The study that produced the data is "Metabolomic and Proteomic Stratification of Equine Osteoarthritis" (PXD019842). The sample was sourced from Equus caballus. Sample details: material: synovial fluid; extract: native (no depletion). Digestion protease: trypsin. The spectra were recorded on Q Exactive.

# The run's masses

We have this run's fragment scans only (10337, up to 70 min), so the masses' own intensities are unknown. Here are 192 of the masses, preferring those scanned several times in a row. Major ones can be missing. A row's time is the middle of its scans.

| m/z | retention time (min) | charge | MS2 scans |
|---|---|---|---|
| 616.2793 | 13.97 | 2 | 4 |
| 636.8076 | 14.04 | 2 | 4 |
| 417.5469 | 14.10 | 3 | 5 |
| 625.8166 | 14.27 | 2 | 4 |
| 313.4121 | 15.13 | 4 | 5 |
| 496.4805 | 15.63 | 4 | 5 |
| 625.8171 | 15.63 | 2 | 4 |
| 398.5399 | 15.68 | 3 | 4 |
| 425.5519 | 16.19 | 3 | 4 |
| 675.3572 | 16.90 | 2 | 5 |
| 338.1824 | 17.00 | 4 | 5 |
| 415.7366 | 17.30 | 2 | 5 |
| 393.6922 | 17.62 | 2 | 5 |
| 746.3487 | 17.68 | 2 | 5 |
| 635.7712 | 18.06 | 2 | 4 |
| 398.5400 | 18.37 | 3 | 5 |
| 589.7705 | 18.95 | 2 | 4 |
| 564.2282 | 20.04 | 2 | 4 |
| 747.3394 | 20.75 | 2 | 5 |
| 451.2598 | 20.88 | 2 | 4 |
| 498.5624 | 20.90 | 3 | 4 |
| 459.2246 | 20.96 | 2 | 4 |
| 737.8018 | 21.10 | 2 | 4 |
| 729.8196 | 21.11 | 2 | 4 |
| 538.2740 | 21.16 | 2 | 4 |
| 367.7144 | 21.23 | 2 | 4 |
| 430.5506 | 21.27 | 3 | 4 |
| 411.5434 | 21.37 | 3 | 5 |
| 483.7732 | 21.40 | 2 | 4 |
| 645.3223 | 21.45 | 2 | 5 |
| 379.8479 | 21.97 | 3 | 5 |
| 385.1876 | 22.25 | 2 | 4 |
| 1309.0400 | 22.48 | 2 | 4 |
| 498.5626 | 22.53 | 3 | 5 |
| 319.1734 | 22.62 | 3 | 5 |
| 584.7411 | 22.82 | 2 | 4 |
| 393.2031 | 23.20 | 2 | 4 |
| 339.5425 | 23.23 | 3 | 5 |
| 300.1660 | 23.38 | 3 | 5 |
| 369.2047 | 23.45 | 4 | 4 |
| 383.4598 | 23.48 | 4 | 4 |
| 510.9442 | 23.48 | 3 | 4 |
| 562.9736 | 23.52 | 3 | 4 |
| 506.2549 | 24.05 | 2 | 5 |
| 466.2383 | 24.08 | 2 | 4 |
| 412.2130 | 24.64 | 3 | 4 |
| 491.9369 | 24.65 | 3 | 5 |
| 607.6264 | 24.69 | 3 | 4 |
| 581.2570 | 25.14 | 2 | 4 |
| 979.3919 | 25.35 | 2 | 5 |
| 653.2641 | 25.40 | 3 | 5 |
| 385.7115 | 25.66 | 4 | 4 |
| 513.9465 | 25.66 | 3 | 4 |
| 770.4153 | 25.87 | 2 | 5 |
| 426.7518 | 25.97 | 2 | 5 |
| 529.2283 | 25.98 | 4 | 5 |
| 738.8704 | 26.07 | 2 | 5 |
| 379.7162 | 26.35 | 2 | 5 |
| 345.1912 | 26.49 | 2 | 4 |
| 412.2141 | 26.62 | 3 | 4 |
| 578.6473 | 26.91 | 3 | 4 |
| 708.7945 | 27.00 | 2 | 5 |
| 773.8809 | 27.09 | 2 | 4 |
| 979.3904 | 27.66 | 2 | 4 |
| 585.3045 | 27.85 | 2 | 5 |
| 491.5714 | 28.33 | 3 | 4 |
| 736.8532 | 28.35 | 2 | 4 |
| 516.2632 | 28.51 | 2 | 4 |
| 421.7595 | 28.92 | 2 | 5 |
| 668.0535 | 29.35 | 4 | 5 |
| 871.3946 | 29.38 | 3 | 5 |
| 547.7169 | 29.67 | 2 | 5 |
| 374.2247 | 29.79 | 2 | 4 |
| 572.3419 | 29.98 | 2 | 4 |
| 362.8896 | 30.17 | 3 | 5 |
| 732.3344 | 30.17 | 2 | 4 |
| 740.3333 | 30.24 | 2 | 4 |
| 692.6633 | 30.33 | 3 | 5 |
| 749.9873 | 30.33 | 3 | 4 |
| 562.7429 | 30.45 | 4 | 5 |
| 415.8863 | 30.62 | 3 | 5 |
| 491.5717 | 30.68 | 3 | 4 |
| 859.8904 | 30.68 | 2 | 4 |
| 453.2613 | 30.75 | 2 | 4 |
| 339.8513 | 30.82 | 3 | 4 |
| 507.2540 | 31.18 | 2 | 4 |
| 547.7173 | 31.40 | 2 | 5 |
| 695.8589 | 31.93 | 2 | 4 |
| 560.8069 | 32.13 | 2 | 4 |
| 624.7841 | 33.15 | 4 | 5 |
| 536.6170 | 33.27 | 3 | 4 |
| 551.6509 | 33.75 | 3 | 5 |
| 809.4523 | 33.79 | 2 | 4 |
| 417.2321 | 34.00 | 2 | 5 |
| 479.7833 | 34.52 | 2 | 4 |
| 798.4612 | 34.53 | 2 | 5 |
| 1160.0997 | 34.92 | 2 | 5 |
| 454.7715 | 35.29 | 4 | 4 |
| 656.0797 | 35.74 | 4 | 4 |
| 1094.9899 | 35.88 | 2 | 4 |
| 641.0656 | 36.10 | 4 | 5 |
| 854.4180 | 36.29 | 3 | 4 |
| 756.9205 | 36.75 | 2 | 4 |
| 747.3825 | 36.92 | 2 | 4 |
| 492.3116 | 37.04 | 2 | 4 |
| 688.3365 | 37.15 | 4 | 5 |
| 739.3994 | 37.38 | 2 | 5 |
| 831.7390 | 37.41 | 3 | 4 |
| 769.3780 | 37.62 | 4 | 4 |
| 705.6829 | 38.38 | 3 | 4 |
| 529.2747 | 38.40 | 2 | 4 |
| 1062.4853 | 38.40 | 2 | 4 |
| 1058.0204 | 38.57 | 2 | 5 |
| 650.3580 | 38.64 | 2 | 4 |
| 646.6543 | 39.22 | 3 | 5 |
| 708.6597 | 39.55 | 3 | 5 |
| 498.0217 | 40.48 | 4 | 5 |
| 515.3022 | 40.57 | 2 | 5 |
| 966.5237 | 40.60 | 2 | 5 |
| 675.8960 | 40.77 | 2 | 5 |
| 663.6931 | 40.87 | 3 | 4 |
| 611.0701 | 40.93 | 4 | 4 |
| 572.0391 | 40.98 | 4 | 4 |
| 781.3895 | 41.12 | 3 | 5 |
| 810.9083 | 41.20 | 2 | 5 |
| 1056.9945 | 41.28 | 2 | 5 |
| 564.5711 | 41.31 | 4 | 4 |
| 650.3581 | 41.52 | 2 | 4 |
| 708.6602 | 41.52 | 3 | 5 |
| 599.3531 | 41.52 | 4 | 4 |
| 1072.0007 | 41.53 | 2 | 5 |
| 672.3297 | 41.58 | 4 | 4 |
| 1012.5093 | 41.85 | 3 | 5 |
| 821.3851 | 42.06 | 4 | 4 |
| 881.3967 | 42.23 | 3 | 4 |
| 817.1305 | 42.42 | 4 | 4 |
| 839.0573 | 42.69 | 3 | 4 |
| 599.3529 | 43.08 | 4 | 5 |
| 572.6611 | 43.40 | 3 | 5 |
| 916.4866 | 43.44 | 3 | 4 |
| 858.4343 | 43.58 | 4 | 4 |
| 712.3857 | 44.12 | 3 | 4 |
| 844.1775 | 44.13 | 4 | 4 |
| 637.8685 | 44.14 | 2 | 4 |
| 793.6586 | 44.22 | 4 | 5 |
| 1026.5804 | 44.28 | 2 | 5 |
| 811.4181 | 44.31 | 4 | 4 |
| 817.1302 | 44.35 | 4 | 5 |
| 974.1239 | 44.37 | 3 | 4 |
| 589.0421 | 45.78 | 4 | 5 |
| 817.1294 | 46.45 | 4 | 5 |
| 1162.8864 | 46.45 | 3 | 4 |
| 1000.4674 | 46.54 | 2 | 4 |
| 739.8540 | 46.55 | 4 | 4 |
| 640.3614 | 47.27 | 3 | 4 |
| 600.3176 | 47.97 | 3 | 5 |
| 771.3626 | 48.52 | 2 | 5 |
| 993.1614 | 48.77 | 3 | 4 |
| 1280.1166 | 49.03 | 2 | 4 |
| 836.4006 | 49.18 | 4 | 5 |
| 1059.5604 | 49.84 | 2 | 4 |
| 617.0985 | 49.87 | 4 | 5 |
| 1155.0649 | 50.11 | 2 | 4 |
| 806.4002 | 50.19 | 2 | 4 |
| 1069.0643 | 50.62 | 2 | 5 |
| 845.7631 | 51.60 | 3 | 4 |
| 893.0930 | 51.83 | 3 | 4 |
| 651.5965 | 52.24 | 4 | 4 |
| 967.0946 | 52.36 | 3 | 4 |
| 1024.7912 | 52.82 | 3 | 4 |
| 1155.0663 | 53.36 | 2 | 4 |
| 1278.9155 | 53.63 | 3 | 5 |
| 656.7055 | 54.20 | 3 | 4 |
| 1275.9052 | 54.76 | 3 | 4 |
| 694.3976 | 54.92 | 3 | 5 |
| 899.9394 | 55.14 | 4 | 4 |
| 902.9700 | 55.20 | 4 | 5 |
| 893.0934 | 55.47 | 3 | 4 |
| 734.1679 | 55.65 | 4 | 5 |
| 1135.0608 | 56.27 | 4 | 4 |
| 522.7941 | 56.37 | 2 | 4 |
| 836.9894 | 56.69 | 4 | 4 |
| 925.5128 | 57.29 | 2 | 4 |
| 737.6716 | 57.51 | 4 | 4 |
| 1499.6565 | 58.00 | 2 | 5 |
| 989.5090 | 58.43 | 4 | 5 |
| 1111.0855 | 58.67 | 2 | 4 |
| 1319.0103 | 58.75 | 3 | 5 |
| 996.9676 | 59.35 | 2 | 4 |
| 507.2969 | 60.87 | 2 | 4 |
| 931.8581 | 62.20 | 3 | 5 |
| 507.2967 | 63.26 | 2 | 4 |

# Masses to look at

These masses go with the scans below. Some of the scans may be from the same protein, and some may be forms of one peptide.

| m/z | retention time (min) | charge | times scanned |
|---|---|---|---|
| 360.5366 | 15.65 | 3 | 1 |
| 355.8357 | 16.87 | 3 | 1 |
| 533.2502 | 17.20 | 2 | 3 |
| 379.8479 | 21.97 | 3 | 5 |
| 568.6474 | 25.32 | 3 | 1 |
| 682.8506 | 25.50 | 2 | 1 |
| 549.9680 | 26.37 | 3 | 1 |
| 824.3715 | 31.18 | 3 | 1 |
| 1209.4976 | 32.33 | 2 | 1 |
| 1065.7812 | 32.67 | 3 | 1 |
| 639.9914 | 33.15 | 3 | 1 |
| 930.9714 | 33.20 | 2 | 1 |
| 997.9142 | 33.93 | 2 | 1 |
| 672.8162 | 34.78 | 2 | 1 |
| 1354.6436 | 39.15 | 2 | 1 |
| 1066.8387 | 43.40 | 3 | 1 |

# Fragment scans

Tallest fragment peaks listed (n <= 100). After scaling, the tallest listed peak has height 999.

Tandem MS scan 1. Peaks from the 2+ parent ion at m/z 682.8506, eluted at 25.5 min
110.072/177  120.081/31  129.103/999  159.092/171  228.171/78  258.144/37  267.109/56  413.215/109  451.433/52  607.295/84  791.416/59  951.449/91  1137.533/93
Peak annotations:
  413.215 y3
  607.295 y5
  791.416 y7
  951.449 y8
  1137.533 y9
  228.171 b2
  129.103 y1-18
  258.144 y2-18
  267.109 internal HE
  110.072 immonium H
  159.092 immonium W
Sequences that fit:
1. VKWC(cam)AIGHHEK - 99%
From: Serotransferrin (TF, P27425)

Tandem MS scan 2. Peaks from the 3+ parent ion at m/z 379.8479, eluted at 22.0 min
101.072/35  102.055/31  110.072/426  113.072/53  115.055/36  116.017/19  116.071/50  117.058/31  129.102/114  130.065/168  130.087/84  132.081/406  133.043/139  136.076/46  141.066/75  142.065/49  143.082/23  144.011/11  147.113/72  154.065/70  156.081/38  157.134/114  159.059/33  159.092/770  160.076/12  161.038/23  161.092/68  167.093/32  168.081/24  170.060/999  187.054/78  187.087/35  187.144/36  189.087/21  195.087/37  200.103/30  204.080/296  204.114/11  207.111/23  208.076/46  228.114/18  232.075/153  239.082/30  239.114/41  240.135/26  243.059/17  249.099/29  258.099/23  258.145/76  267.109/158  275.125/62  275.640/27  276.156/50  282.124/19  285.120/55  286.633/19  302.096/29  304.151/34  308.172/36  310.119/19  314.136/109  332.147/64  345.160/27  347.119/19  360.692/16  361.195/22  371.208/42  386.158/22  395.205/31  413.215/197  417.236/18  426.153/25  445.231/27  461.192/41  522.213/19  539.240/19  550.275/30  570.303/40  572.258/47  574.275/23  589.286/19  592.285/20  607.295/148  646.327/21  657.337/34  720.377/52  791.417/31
Relative to scan 1, the neutral mass is about 227.16 Da lighter. Recurring here: scan 1's y3, y5 and y7.
Peak annotations:
  147.113 y1
  276.156 y2
  413.215 y3
  207.111 y3^2
  550.275 y4
  275.640 y4^2
  607.295 y5
  304.151 y5^2
  720.377 y6
  360.692 y6^2
  791.417 y7
  347.119 b2
  129.102 y1-18
  130.087 y1-17
  258.145 y2-18
  395.205 y3-18
  589.286 y5-18
  308.172 internal IGH
  332.147 internal GHH
  345.160 internal C(cam)AI
  445.231 internal IGHH
  461.192 internal GHHE
  102.055 immonium E
  110.072 immonium H
  133.043 immonium C(cam)
  159.092 immonium W
Sequences that fit:
1. WC(cam)AIGHHEK - 99%
From: Serotransferrin (TF, P27425)

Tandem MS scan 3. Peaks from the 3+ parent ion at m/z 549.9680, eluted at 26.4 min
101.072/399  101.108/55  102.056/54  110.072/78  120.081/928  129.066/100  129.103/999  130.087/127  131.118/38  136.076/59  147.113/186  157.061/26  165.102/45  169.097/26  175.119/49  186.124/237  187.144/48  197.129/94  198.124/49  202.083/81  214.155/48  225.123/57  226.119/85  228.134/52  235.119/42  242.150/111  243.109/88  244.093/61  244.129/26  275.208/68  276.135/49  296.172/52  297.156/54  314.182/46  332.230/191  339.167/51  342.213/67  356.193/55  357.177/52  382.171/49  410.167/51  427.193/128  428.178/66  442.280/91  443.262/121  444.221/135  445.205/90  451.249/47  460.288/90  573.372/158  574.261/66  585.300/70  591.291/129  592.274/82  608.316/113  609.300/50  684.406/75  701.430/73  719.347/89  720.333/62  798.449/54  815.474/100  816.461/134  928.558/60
Peak annotations:
  147.113 y1
  275.208 y2
  332.230 y3
  460.288 y4
  573.372 y5
  701.430 y6
  815.474 y7
  928.558 y8
  445.205 b4
  592.274 b5
  720.333 b6
  129.103 y1-18
  130.087 y1-17
  442.280 y4-18
  443.262 y4-17
  684.406 y6-17
  798.449 y7-17
  226.119 b2-17
  427.193 b4-18
  428.178 b4-17
  574.261 b5-18
  101.108 a1
  186.124 internal GK
  202.083 internal NS
  214.155 internal QL-28
  228.134 internal LN
  242.150 internal QL
  243.109 internal NQ
  276.135 internal FQ
  314.182 internal QGK
  356.193 internal QLN
  101.072 immonium Q
  120.081 immonium F
Sequences that fit:
1. KNSN(deam)FQLNQLQGKK - 55%
2. KN(deam)SNFQLNQLQGKK - 25%
3. KNSNFQ(deam)LNQLQGKK - 10%
4. KNSNFQLN(deam)QLQGKK - 5%
Same sequence; the site is what is uncertain.
From: Serotransferrin (TF, P27425)

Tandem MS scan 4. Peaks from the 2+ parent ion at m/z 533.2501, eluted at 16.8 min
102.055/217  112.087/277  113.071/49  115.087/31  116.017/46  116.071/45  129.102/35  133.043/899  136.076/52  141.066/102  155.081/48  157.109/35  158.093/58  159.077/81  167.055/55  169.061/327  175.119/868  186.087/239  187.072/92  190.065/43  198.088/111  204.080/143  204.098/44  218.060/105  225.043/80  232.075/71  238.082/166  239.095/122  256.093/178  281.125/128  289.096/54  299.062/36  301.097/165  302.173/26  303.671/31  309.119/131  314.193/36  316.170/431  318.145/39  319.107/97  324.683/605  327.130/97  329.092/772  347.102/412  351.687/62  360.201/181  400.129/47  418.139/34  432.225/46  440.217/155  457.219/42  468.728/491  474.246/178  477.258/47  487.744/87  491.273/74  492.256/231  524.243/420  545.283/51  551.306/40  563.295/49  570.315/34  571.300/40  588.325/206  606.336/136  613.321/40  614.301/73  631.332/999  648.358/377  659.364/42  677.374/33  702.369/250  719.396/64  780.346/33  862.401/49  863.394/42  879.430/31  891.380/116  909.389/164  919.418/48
Peak annotations:
  175.119 y1
  551.306 y4
  648.358 y5
  324.683 y5^2
  719.396 y6
  360.201 y6^2
  879.430 y7
  440.217 y7^2
  468.728 y8^2
  187.072 b2
  347.102 b3
  418.139 b4
  891.380 b8
  157.109 y1-18
  158.093 y1-17
  314.193 y2-17
  477.258 y3-17
  631.332 y5-17
  316.170 y5-17^2
  702.369 y6-17
  351.687 y6-17^2
  862.401 y7-17
  919.418 y8-17
  169.061 b2-18
  329.092 b3-18
  400.129 b4-18
  102.055 a1
  159.077 a2
  319.107 a3
  524.243 p-18^2
  155.081 internal PG
  190.065 internal GC(cam)-28
  204.080 internal C(cam)A-28
  218.060 internal GC(cam)
  232.075 internal C(cam)A
  289.096 internal GC(cam)A
  318.145 internal PGY
  474.246 internal PGYR
  112.087 immonium R-17
  133.043 immonium C(cam)
  136.076 immonium Y
Sequences that fit:
1. EGC(cam)APGYRR - 99%
From: Serotransferrin (TF, P27425)

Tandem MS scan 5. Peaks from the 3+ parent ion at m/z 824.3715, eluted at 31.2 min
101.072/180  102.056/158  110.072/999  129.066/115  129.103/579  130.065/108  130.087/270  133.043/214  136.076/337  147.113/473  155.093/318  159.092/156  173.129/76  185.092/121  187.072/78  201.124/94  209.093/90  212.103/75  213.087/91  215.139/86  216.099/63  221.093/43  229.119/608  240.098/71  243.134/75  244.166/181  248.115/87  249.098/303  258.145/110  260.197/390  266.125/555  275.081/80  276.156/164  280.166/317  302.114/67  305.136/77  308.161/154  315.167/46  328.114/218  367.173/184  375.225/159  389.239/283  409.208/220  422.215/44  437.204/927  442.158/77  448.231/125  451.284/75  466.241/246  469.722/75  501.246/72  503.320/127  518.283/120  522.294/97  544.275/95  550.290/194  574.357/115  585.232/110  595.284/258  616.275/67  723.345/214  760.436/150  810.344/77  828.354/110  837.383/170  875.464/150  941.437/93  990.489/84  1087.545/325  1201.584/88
Peak annotations:
  147.113 y1
  260.197 y2
  375.225 y3
  503.320 y4
  574.357 y5
  760.436 y6
  875.464 y7
  990.489 y8
  1087.545 y9
  544.275 y9^2
  1201.584 y10
  266.125 b2
  367.173 b3
  466.241 b4
  595.284 b5
  723.345 b6
  837.383 b7
  469.722 b8^2
  129.103 y1-18
  130.087 y1-17
  248.115 b2-18
  249.098 b2-17
  448.231 b4-18
  173.129 internal TV-28
  185.092 internal PD-28
  201.124 internal TV
  212.103 internal NP
  213.087 internal PD
  216.099 internal NT
  229.119 internal VE
  275.081 internal C(cam)N
  302.114 internal DW
  315.167 internal AKD
  328.114 internal PDD
  442.158 internal NPDD
  501.246 internal DWAK
  585.232 internal PDDWA
  101.072 immonium Q
  102.056 immonium E
  110.072 immonium H
  133.043 immonium C(cam)
  159.092 immonium W
Sequences that fit:
1. HQTVEQNTDGC(cam)NPDDWAKDLK - 99%
From: a variant or close relative of Serotransferrin (TF, P27425)

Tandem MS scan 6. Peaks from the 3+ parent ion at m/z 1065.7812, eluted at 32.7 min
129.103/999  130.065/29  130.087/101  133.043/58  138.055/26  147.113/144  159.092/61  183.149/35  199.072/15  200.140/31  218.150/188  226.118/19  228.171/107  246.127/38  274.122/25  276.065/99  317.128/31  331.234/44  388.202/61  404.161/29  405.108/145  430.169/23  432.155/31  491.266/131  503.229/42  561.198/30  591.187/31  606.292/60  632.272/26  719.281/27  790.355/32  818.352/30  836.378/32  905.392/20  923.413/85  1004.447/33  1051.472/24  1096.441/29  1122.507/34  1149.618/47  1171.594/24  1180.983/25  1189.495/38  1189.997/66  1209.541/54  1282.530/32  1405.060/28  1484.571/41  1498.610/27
Peak annotations:
  147.113 y1
  218.150 y2
  331.234 y3
  491.266 y4
  606.292 y5
  836.378 y7
  923.413 y8
  1051.472 y9
  1122.507 y10
  1209.541 y11
  1498.610 y13
  1096.441 y20^2
  1189.495 y22^2
  1282.530 y23^2
  1484.571 y26^2
  228.171 b2
  388.202 b3
  503.229 b4
  632.272 b5
  818.352 b6
  905.392 b7
  1004.447 b8
  129.103 y1-18
  130.087 y1-17
  200.140 y2-18
  1180.983 y22-17^2
  790.355 a6
  246.127 internal C(cam)I-28
  274.122 internal C(cam)I
  276.065 internal C(cam)D
  404.161 internal KC(cam)D
  405.108 internal C(cam)DE
  591.187 internal C(cam)DEW
  133.043 immonium C(cam)
  159.092 immonium W
  1189.997 y22^2 iso1
Sequences that fit:
1. VKC(cam)DEWSVNSGGNIEC(cam)ESAQSTEDC(cam)IAK and a sodium ion in place of a proton (+21.982 Da), position not fixed by the fragments - 90%
From: Serotransferrin (TF, P27425)

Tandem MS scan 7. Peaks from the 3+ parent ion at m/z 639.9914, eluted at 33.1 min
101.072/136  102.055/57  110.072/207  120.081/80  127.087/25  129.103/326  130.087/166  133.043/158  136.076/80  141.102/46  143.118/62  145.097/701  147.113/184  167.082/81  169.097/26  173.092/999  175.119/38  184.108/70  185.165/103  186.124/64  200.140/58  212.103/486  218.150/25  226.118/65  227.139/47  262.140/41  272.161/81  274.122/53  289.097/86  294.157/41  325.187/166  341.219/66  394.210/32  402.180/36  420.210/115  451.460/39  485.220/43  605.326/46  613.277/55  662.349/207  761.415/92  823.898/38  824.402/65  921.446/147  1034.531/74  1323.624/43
Peak annotations:
  147.113 y1
  262.140 y2
  420.210 y4
  605.326 y5
  662.349 y6
  761.415 y7
  921.446 y8
  1034.531 y9
  823.898 y14^2
  173.092 b2
  272.161 b3
  129.103 y1-18
  130.087 y1-17
  145.097 a2
  184.108 internal PN-28
  212.103 internal PN
  274.122 internal LC(cam)
  289.097 internal C(cam)Q
  325.187 internal PNL
  402.180 internal LC(cam)Q
  485.220 internal PNLC(cam)
  613.277 internal PNLC(cam)Q
  101.072 immonium Q
  133.043 immonium C(cam)
  824.402 y14^2 iso1
Sequences that fit:
1. TAVPNLC(cam)QLC(cam)VGK(cam)GTDK - 75%
From: Serotransferrin (TF, P27425), if the peptide is right

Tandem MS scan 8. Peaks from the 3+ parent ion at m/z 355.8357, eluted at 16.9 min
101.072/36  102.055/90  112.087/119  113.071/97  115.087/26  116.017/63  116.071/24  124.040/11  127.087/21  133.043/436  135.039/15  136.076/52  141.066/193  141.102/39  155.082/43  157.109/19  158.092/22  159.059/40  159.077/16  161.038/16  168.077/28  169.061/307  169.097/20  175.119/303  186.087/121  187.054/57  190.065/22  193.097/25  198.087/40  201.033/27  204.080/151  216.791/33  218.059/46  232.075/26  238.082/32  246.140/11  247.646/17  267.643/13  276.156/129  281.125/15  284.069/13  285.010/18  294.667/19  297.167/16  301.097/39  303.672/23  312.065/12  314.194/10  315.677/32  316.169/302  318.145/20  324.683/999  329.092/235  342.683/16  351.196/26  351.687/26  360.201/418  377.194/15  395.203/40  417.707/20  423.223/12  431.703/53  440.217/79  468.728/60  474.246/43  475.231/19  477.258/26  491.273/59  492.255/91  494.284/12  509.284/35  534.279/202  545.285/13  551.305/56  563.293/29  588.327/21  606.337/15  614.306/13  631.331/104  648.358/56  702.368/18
Same neutral mass as scan 4, at another charge and at about the same time. Recurring here: that scan's y1, y4, y5, y5^2, y6^2, y7^2 and y8^2.
Peak annotations:
  175.119 y1
  494.284 y3
  247.646 y3^2
  551.305 y4
  276.156 y4^2
  648.358 y5
  324.683 y5^2
  360.201 y6^2
  440.217 y7^2
  468.728 y8^2
  157.109 y1-18
  158.092 y1-17
  314.194 y2-17
  477.258 y3-17
  534.279 y4-17
  267.643 y4-17^2
  631.331 y5-17
  316.169 y5-17^2
  702.368 y6-17
  351.687 y6-17^2
  431.703 y7-17^2
  169.061 b2-18
  329.092 b3-18
  102.055 a1
  159.077 a2
  127.087 internal PG-28
  141.102 internal AP-28
  155.082 internal PG
  169.097 internal AP
  190.065 internal GC(cam)-28
  204.080 internal C(cam)A-28
  218.059 internal GC(cam)
  232.075 internal C(cam)A
  318.145 internal PGY
  377.194 internal GYR
  474.246 internal PGYR
  112.087 immonium R-17
  133.043 immonium C(cam)
  136.076 immonium Y
Sequences that fit:
1. EGC(cam)APGYRR - 99%
From: Serotransferrin (TF, P27425)

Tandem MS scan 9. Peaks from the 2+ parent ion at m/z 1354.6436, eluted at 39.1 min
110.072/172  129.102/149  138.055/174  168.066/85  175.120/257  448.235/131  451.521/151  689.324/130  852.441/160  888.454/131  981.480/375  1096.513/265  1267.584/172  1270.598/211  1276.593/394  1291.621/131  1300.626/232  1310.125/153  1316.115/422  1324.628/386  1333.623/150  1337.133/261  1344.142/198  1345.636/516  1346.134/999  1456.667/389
Peak annotations:
  175.120 y1
  448.235 y3
  852.441 y6
  981.480 y7
  1096.513 y8
  689.324 b6
  1270.598 b11
  1456.667 b13
  1267.584 b21^2
  1324.628 b12-17
  1345.636 p-18^2
  1346.134 p-17^2
  110.072 immonium H
Sequences that fit:
1. HSTVLENLPQEADRDEYQLLC(cam)R + a sodium ion in place of a proton (+21.982 Da) (site open) - 40%
From: Serotransferrin (TF, P27425), if the peptide is right

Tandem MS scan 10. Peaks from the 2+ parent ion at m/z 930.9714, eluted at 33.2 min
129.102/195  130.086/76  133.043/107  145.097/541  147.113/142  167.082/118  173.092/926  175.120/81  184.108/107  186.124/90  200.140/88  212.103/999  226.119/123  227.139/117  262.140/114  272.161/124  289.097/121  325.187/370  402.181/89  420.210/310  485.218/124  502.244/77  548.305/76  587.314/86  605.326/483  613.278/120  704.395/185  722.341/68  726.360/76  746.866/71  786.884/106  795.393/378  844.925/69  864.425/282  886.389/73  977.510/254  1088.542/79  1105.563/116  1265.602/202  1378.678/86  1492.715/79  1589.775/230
Peak annotations:
  147.113 y1
  262.140 y2
  420.210 y4
  548.305 y5
  605.326 y6
  704.395 y7
  864.425 y8
  977.510 y9
  1105.563 y10
  1265.602 y11
  1378.678 y12
  1492.715 y13
  746.866 y13^2
  1589.775 y14
  795.393 y14^2
  844.925 y15^2
  173.092 b2
  272.161 b3
  129.102 y1-18
  130.086 y1-17
  587.314 y6-18
  1088.542 y10-17
  786.884 y14-17^2
  145.097 a2
  184.108 internal PN-28
  186.124 internal GK
  212.103 internal PN
  289.097 internal C(cam)Q
  325.187 internal PNL
  402.181 internal LC(cam)Q
  485.218 internal PNLC(cam)
  613.278 internal PNLC(cam)Q
  726.360 internal PNLC(cam)QL
  133.043 immonium C(cam)
Sequences that fit:
1. TAVPNLC(cam)QLC(cam)VGKGTDK - 99%
From: Serotransferrin (TF, P27425)

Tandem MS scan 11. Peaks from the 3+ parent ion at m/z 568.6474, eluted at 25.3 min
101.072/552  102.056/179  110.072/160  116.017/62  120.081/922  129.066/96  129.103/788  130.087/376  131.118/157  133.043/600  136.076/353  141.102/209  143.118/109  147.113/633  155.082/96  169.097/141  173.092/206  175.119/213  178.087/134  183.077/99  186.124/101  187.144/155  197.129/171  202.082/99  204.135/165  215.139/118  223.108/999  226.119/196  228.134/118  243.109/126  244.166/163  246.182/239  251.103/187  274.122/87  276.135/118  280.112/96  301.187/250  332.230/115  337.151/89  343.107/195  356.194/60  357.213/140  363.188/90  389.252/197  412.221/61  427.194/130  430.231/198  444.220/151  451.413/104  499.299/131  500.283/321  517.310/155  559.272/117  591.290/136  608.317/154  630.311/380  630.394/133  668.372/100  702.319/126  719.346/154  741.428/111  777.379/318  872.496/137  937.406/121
Peak annotations:
  147.113 y1
  332.230 y2
  389.252 y3
  517.310 y4
  630.394 y5
  872.496 y7
  444.220 b4
  591.290 b5
  719.346 b6
  129.103 y1-18
  130.087 y1-17
  499.299 y4-18
  500.283 y4-17
  741.428 y6-17
  226.119 b2-17
  427.194 b4-17
  702.319 b6-17
  356.194 internal QLN
  101.072 immonium Q
  120.081 immonium F
Sequences that fit:
1. KNSNFQLNQLQGK(cam)K - 70%
From: Serotransferrin (TF, P27425), if the peptide is right

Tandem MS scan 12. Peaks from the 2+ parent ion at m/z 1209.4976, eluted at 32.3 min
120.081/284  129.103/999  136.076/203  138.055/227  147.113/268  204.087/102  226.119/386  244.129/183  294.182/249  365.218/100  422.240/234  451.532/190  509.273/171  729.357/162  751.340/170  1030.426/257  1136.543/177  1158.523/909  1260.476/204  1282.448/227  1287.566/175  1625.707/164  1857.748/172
Peak annotations:
  147.113 y1
  294.182 y2
  365.218 y3
  422.240 y4
  509.273 y5
  729.357 y7
  1136.543 y10
  1287.566 y11
  1625.707 y14
  1282.448 b11
  129.103 y1-18
  120.081 immonium F
  136.076 immonium Y
Sequences that fit:
1. GTDKC(cam)AC(cam)SNHEPYFGYSGAFK plus a sodium ion in place of a proton (+21.982 Da), site not determined - 40%
From: Serotransferrin (TF, P27425), if the peptide is right

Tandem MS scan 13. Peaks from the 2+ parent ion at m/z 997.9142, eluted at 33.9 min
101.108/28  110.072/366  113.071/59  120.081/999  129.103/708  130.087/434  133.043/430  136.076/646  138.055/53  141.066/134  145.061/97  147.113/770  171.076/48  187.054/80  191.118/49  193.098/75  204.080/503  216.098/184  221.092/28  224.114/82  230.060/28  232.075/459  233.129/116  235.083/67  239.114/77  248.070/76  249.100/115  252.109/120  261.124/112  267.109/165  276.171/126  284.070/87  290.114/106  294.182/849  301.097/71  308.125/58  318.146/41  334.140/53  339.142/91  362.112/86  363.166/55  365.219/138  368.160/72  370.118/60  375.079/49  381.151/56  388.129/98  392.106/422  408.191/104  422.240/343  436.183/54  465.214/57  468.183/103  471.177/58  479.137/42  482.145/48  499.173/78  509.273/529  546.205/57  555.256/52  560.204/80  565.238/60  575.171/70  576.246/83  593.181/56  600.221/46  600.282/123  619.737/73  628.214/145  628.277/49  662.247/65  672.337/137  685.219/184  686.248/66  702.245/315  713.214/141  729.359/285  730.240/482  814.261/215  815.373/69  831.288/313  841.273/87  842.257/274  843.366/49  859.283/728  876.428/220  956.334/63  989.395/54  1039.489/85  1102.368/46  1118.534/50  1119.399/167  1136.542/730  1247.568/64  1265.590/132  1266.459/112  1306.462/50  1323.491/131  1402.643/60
Peak annotations:
  147.113 y1
  294.182 y2
  365.219 y3
  422.240 y4
  509.273 y5
  672.337 y6
  729.359 y7
  876.428 y8
  1039.489 y9
  1136.542 y10
  1265.590 y11
  1402.643 y12
  232.075 b2
  392.106 b3
  479.137 b4
  593.181 b5
  730.240 b6
  859.283 b7
  956.334 b8
  1119.399 b9
  560.204 b9^2
  1266.459 b10
  1323.491 b11
  662.247 b11^2
  129.103 y1-18
  130.087 y1-17
  276.171 y2-18
  1118.534 y10-18
  1247.568 y11-18
  575.171 b5-18
  713.214 b6-17
  841.273 b7-18
  842.257 b7-17
  1102.368 b9-17
  1306.462 b11-17
  133.043 a1
  204.080 a2
  702.245 a6
  831.288 a7
  989.395 p-17^2
  145.061 internal SG
  193.098 internal GY-28
  216.098 internal SGA
  221.092 internal GY
  224.114 internal NH-28
  230.060 internal C(cam)S-18
  233.129 internal PY-28
  239.114 internal HE-28
  248.070 internal C(cam)S
  249.100 internal HE-18
  252.109 internal NH
  261.124 internal PY
  267.109 internal HE
  290.114 internal GYS-18
  308.125 internal GYS
  339.142 internal SNH
  362.112 internal C(cam)SN
  363.166 internal SGAF
  368.160 internal YFG
  381.151 internal NHE
  408.191 internal PYF
  465.214 internal PYFG
  468.183 internal SNHE
  499.173 internal C(cam)SNH
  628.277 internal PYFGY
  101.108 immonium K
  110.072 immonium H
  120.081 immonium F
  136.076 immonium Y
Sequences that fit:
1. C(cam)AC(cam)SNHEPYFGYSGAFK - 99%
From: Serotransferrin (TF, P27425)

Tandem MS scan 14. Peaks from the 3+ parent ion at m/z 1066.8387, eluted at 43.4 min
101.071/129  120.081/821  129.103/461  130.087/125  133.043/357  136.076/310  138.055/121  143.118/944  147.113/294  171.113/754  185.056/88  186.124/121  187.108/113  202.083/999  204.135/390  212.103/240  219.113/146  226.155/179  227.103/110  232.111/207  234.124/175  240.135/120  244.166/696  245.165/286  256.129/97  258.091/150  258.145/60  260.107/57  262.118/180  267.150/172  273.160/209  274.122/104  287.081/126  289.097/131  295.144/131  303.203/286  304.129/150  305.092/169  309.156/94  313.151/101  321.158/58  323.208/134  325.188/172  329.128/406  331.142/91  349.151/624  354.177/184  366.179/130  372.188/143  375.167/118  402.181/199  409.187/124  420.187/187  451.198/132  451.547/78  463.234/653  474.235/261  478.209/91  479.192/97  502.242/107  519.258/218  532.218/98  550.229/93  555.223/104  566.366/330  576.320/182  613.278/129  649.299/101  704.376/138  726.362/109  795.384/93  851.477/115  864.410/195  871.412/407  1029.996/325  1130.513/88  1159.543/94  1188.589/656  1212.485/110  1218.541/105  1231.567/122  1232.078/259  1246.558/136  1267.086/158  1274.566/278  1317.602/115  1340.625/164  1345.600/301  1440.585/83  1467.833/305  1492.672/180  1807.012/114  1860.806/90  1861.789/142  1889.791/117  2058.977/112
Peak annotations:
  147.113 y1
  204.135 y2
  303.203 y3
  463.234 y4
  576.320 y5
  704.376 y6
  864.410 y7
  1188.589 y10
  2058.977 y18
  1029.996 y18^2
  1159.543 y20^2
  1231.567 y22^2
  1267.086 y23^2
  1340.625 y24^2
  171.113 b2
  258.145 b3
  372.188 b4
  519.258 b5
  129.103 y1-18
  130.087 y1-17
  186.124 y2-18
  187.108 y2-17
  240.135 b3-18
  354.177 b4-18
  649.299 b6-17
  143.118 a2
  287.081 internal GSC(cam)-18
  305.092 internal GSC(cam)
  325.188 internal PNL
  329.128 internal PC(cam)A
  331.142 internal SNF-18
  349.151 internal SNF
  366.179 internal FFA
  402.181 internal LC(cam)Q
  409.187 internal NFF
  613.278 internal PNLC(cam)Q
  726.362 internal PNLC(cam)QL
  101.071 immonium Q
  120.081 immonium F
  133.043 immonium C(cam)
  1232.078 y22^2 iso1
Sequences that fit:
1. AVSNFFAGSC(cam)VPC(cam)ADRTAVPNLC(cam)QLC(cam)VGK - 99%
From: Serotransferrin (TF, P27425)

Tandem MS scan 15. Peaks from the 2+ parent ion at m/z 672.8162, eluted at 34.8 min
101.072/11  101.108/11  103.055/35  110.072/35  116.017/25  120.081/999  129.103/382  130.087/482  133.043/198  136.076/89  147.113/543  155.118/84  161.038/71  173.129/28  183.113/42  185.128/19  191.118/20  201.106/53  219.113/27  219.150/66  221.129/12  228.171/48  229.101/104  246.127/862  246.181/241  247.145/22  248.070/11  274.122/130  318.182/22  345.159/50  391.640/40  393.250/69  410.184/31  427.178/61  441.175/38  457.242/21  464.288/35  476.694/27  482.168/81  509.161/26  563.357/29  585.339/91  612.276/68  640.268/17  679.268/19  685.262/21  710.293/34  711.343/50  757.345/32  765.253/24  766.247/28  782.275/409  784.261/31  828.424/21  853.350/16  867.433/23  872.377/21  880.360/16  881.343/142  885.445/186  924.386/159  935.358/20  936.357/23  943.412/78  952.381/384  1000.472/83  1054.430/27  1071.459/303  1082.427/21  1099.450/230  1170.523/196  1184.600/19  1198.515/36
Peak annotations:
  147.113 y1
  246.181 y2
  393.250 y3
  464.288 y4
  563.357 y5
  828.424 y8
  885.445 y9
  1000.472 y10
  1184.600 y12
  274.122 b2
  345.159 b3
  782.275 b8
  881.343 b9
  952.381 b10
  1099.450 b11
  1198.515 b12
  129.103 y1-18
  130.087 y1-17
  228.171 y2-18
  867.433 y9-18
  133.043 a1
  246.127 a2
  853.350 a9
  924.386 a10
  1071.459 a11
  1170.523 a12
  185.128 internal LA
  191.118 internal AF-28
  219.113 internal AF
  219.150 internal FV-28
  247.145 internal FV
  318.182 internal VAF
  101.108 immonium K
  120.081 immonium F
Sequences that fit:
1. C(cam)LADGAGDVAFVK with a sodium ion in place of a proton (+21.982 Da) (unlocalised) - 90%
From: Serotransferrin (TF, P27425)

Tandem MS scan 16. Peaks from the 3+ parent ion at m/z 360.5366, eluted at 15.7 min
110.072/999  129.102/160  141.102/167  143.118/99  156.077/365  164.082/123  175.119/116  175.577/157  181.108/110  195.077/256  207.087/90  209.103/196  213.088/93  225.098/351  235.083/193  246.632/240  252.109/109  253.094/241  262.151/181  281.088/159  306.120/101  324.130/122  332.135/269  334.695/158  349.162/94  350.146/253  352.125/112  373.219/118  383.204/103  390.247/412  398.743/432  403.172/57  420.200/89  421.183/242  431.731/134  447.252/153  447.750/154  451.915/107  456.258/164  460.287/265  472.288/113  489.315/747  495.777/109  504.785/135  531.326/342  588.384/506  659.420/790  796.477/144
Peak annotations:
  390.247 y3
  489.315 y4
  588.384 y5
  659.420 y6
  796.477 y7
  398.743 y7^2
  456.258 y8^2
  504.785 y9^2
  421.183 b4
  129.102 y1-18
  373.219 y3-17
  472.288 y4-17
  447.252 y8-18^2
  495.777 y9-18^2
  403.172 b4-18
  141.102 a2
  181.108 internal HA-28
  209.103 internal HA
  213.088 internal PN(deam)
  225.098 internal N(deam)H-28
  253.094 internal N(deam)H
  324.130 internal N(deam)HA
  350.146 internal PN(deam)H
  110.072 immonium H
  447.750 y8-18^2 iso1
Sequences that fit:
1. APN(deam)HAVVSRK - 99%
From: Serotransferrin (TF, P27425)

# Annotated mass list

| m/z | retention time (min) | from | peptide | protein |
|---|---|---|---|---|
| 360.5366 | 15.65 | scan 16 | APN(deam)HAVVSRK | TF |
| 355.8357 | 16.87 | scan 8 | EGC(cam)APGYRR | TF |
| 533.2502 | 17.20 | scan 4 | EGC(cam)APGYRR | TF |
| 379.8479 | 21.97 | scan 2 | WC(cam)AIGHHEK | TF |
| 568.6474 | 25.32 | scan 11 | KNSNFQLNQLQGK(cam)K (uncertain) | TF, if the peptide is right |
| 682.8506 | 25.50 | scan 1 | VKWC(cam)AIGHHEK | TF |
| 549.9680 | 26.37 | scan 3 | KNSN(deam)FQLNQLQGKK (site uncertain) | TF |
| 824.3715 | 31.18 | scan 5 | HQTVEQNTDGC(cam)NPDDWAKDLK | a variant or close relative of TF |
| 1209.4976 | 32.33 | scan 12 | GTDKC(cam)AC(cam)SNHEPYFGYSGAFK, carrying a sodium ion in place of a proton (+21.982 Da) at an undetermined site (only a guess) | TF, if the peptide is right |
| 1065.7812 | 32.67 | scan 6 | VKC(cam)DEWSVNSGGNIEC(cam)ESAQSTEDC(cam)IAK, carrying a sodium ion in place of a proton (+21.982 Da) at an undetermined site | TF |
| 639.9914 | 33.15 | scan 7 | TAVPNLC(cam)QLC(cam)VGK(cam)GTDK (uncertain) | TF, if the peptide is right |
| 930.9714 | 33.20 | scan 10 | TAVPNLC(cam)QLC(cam)VGKGTDK | TF |
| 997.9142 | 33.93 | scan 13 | C(cam)AC(cam)SNHEPYFGYSGAFK | TF |
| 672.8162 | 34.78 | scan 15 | C(cam)LADGAGDVAFVK with a sodium ion in place of a proton (+21.982 Da) (unlocalised) | TF |
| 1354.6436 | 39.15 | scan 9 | HSTVLENLPQEADRDEYQLLC(cam)R + a sodium ion in place of a proton (+21.982 Da) (site open) (only a guess) | TF, if the peptide is right |
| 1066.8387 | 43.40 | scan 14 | AVSNFFAGSC(cam)VPC(cam)ADRTAVPNLC(cam)QLC(cam)VGK | TF |

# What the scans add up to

- Scans 1, 2, 3, 4, 5, 6, 8, 10, 13, 14, 15 and 16: 11 peptides of Serotransferrin (TF, P27425) or of its close relatives. Scans 7, 9, 11 and 12 may belong here too.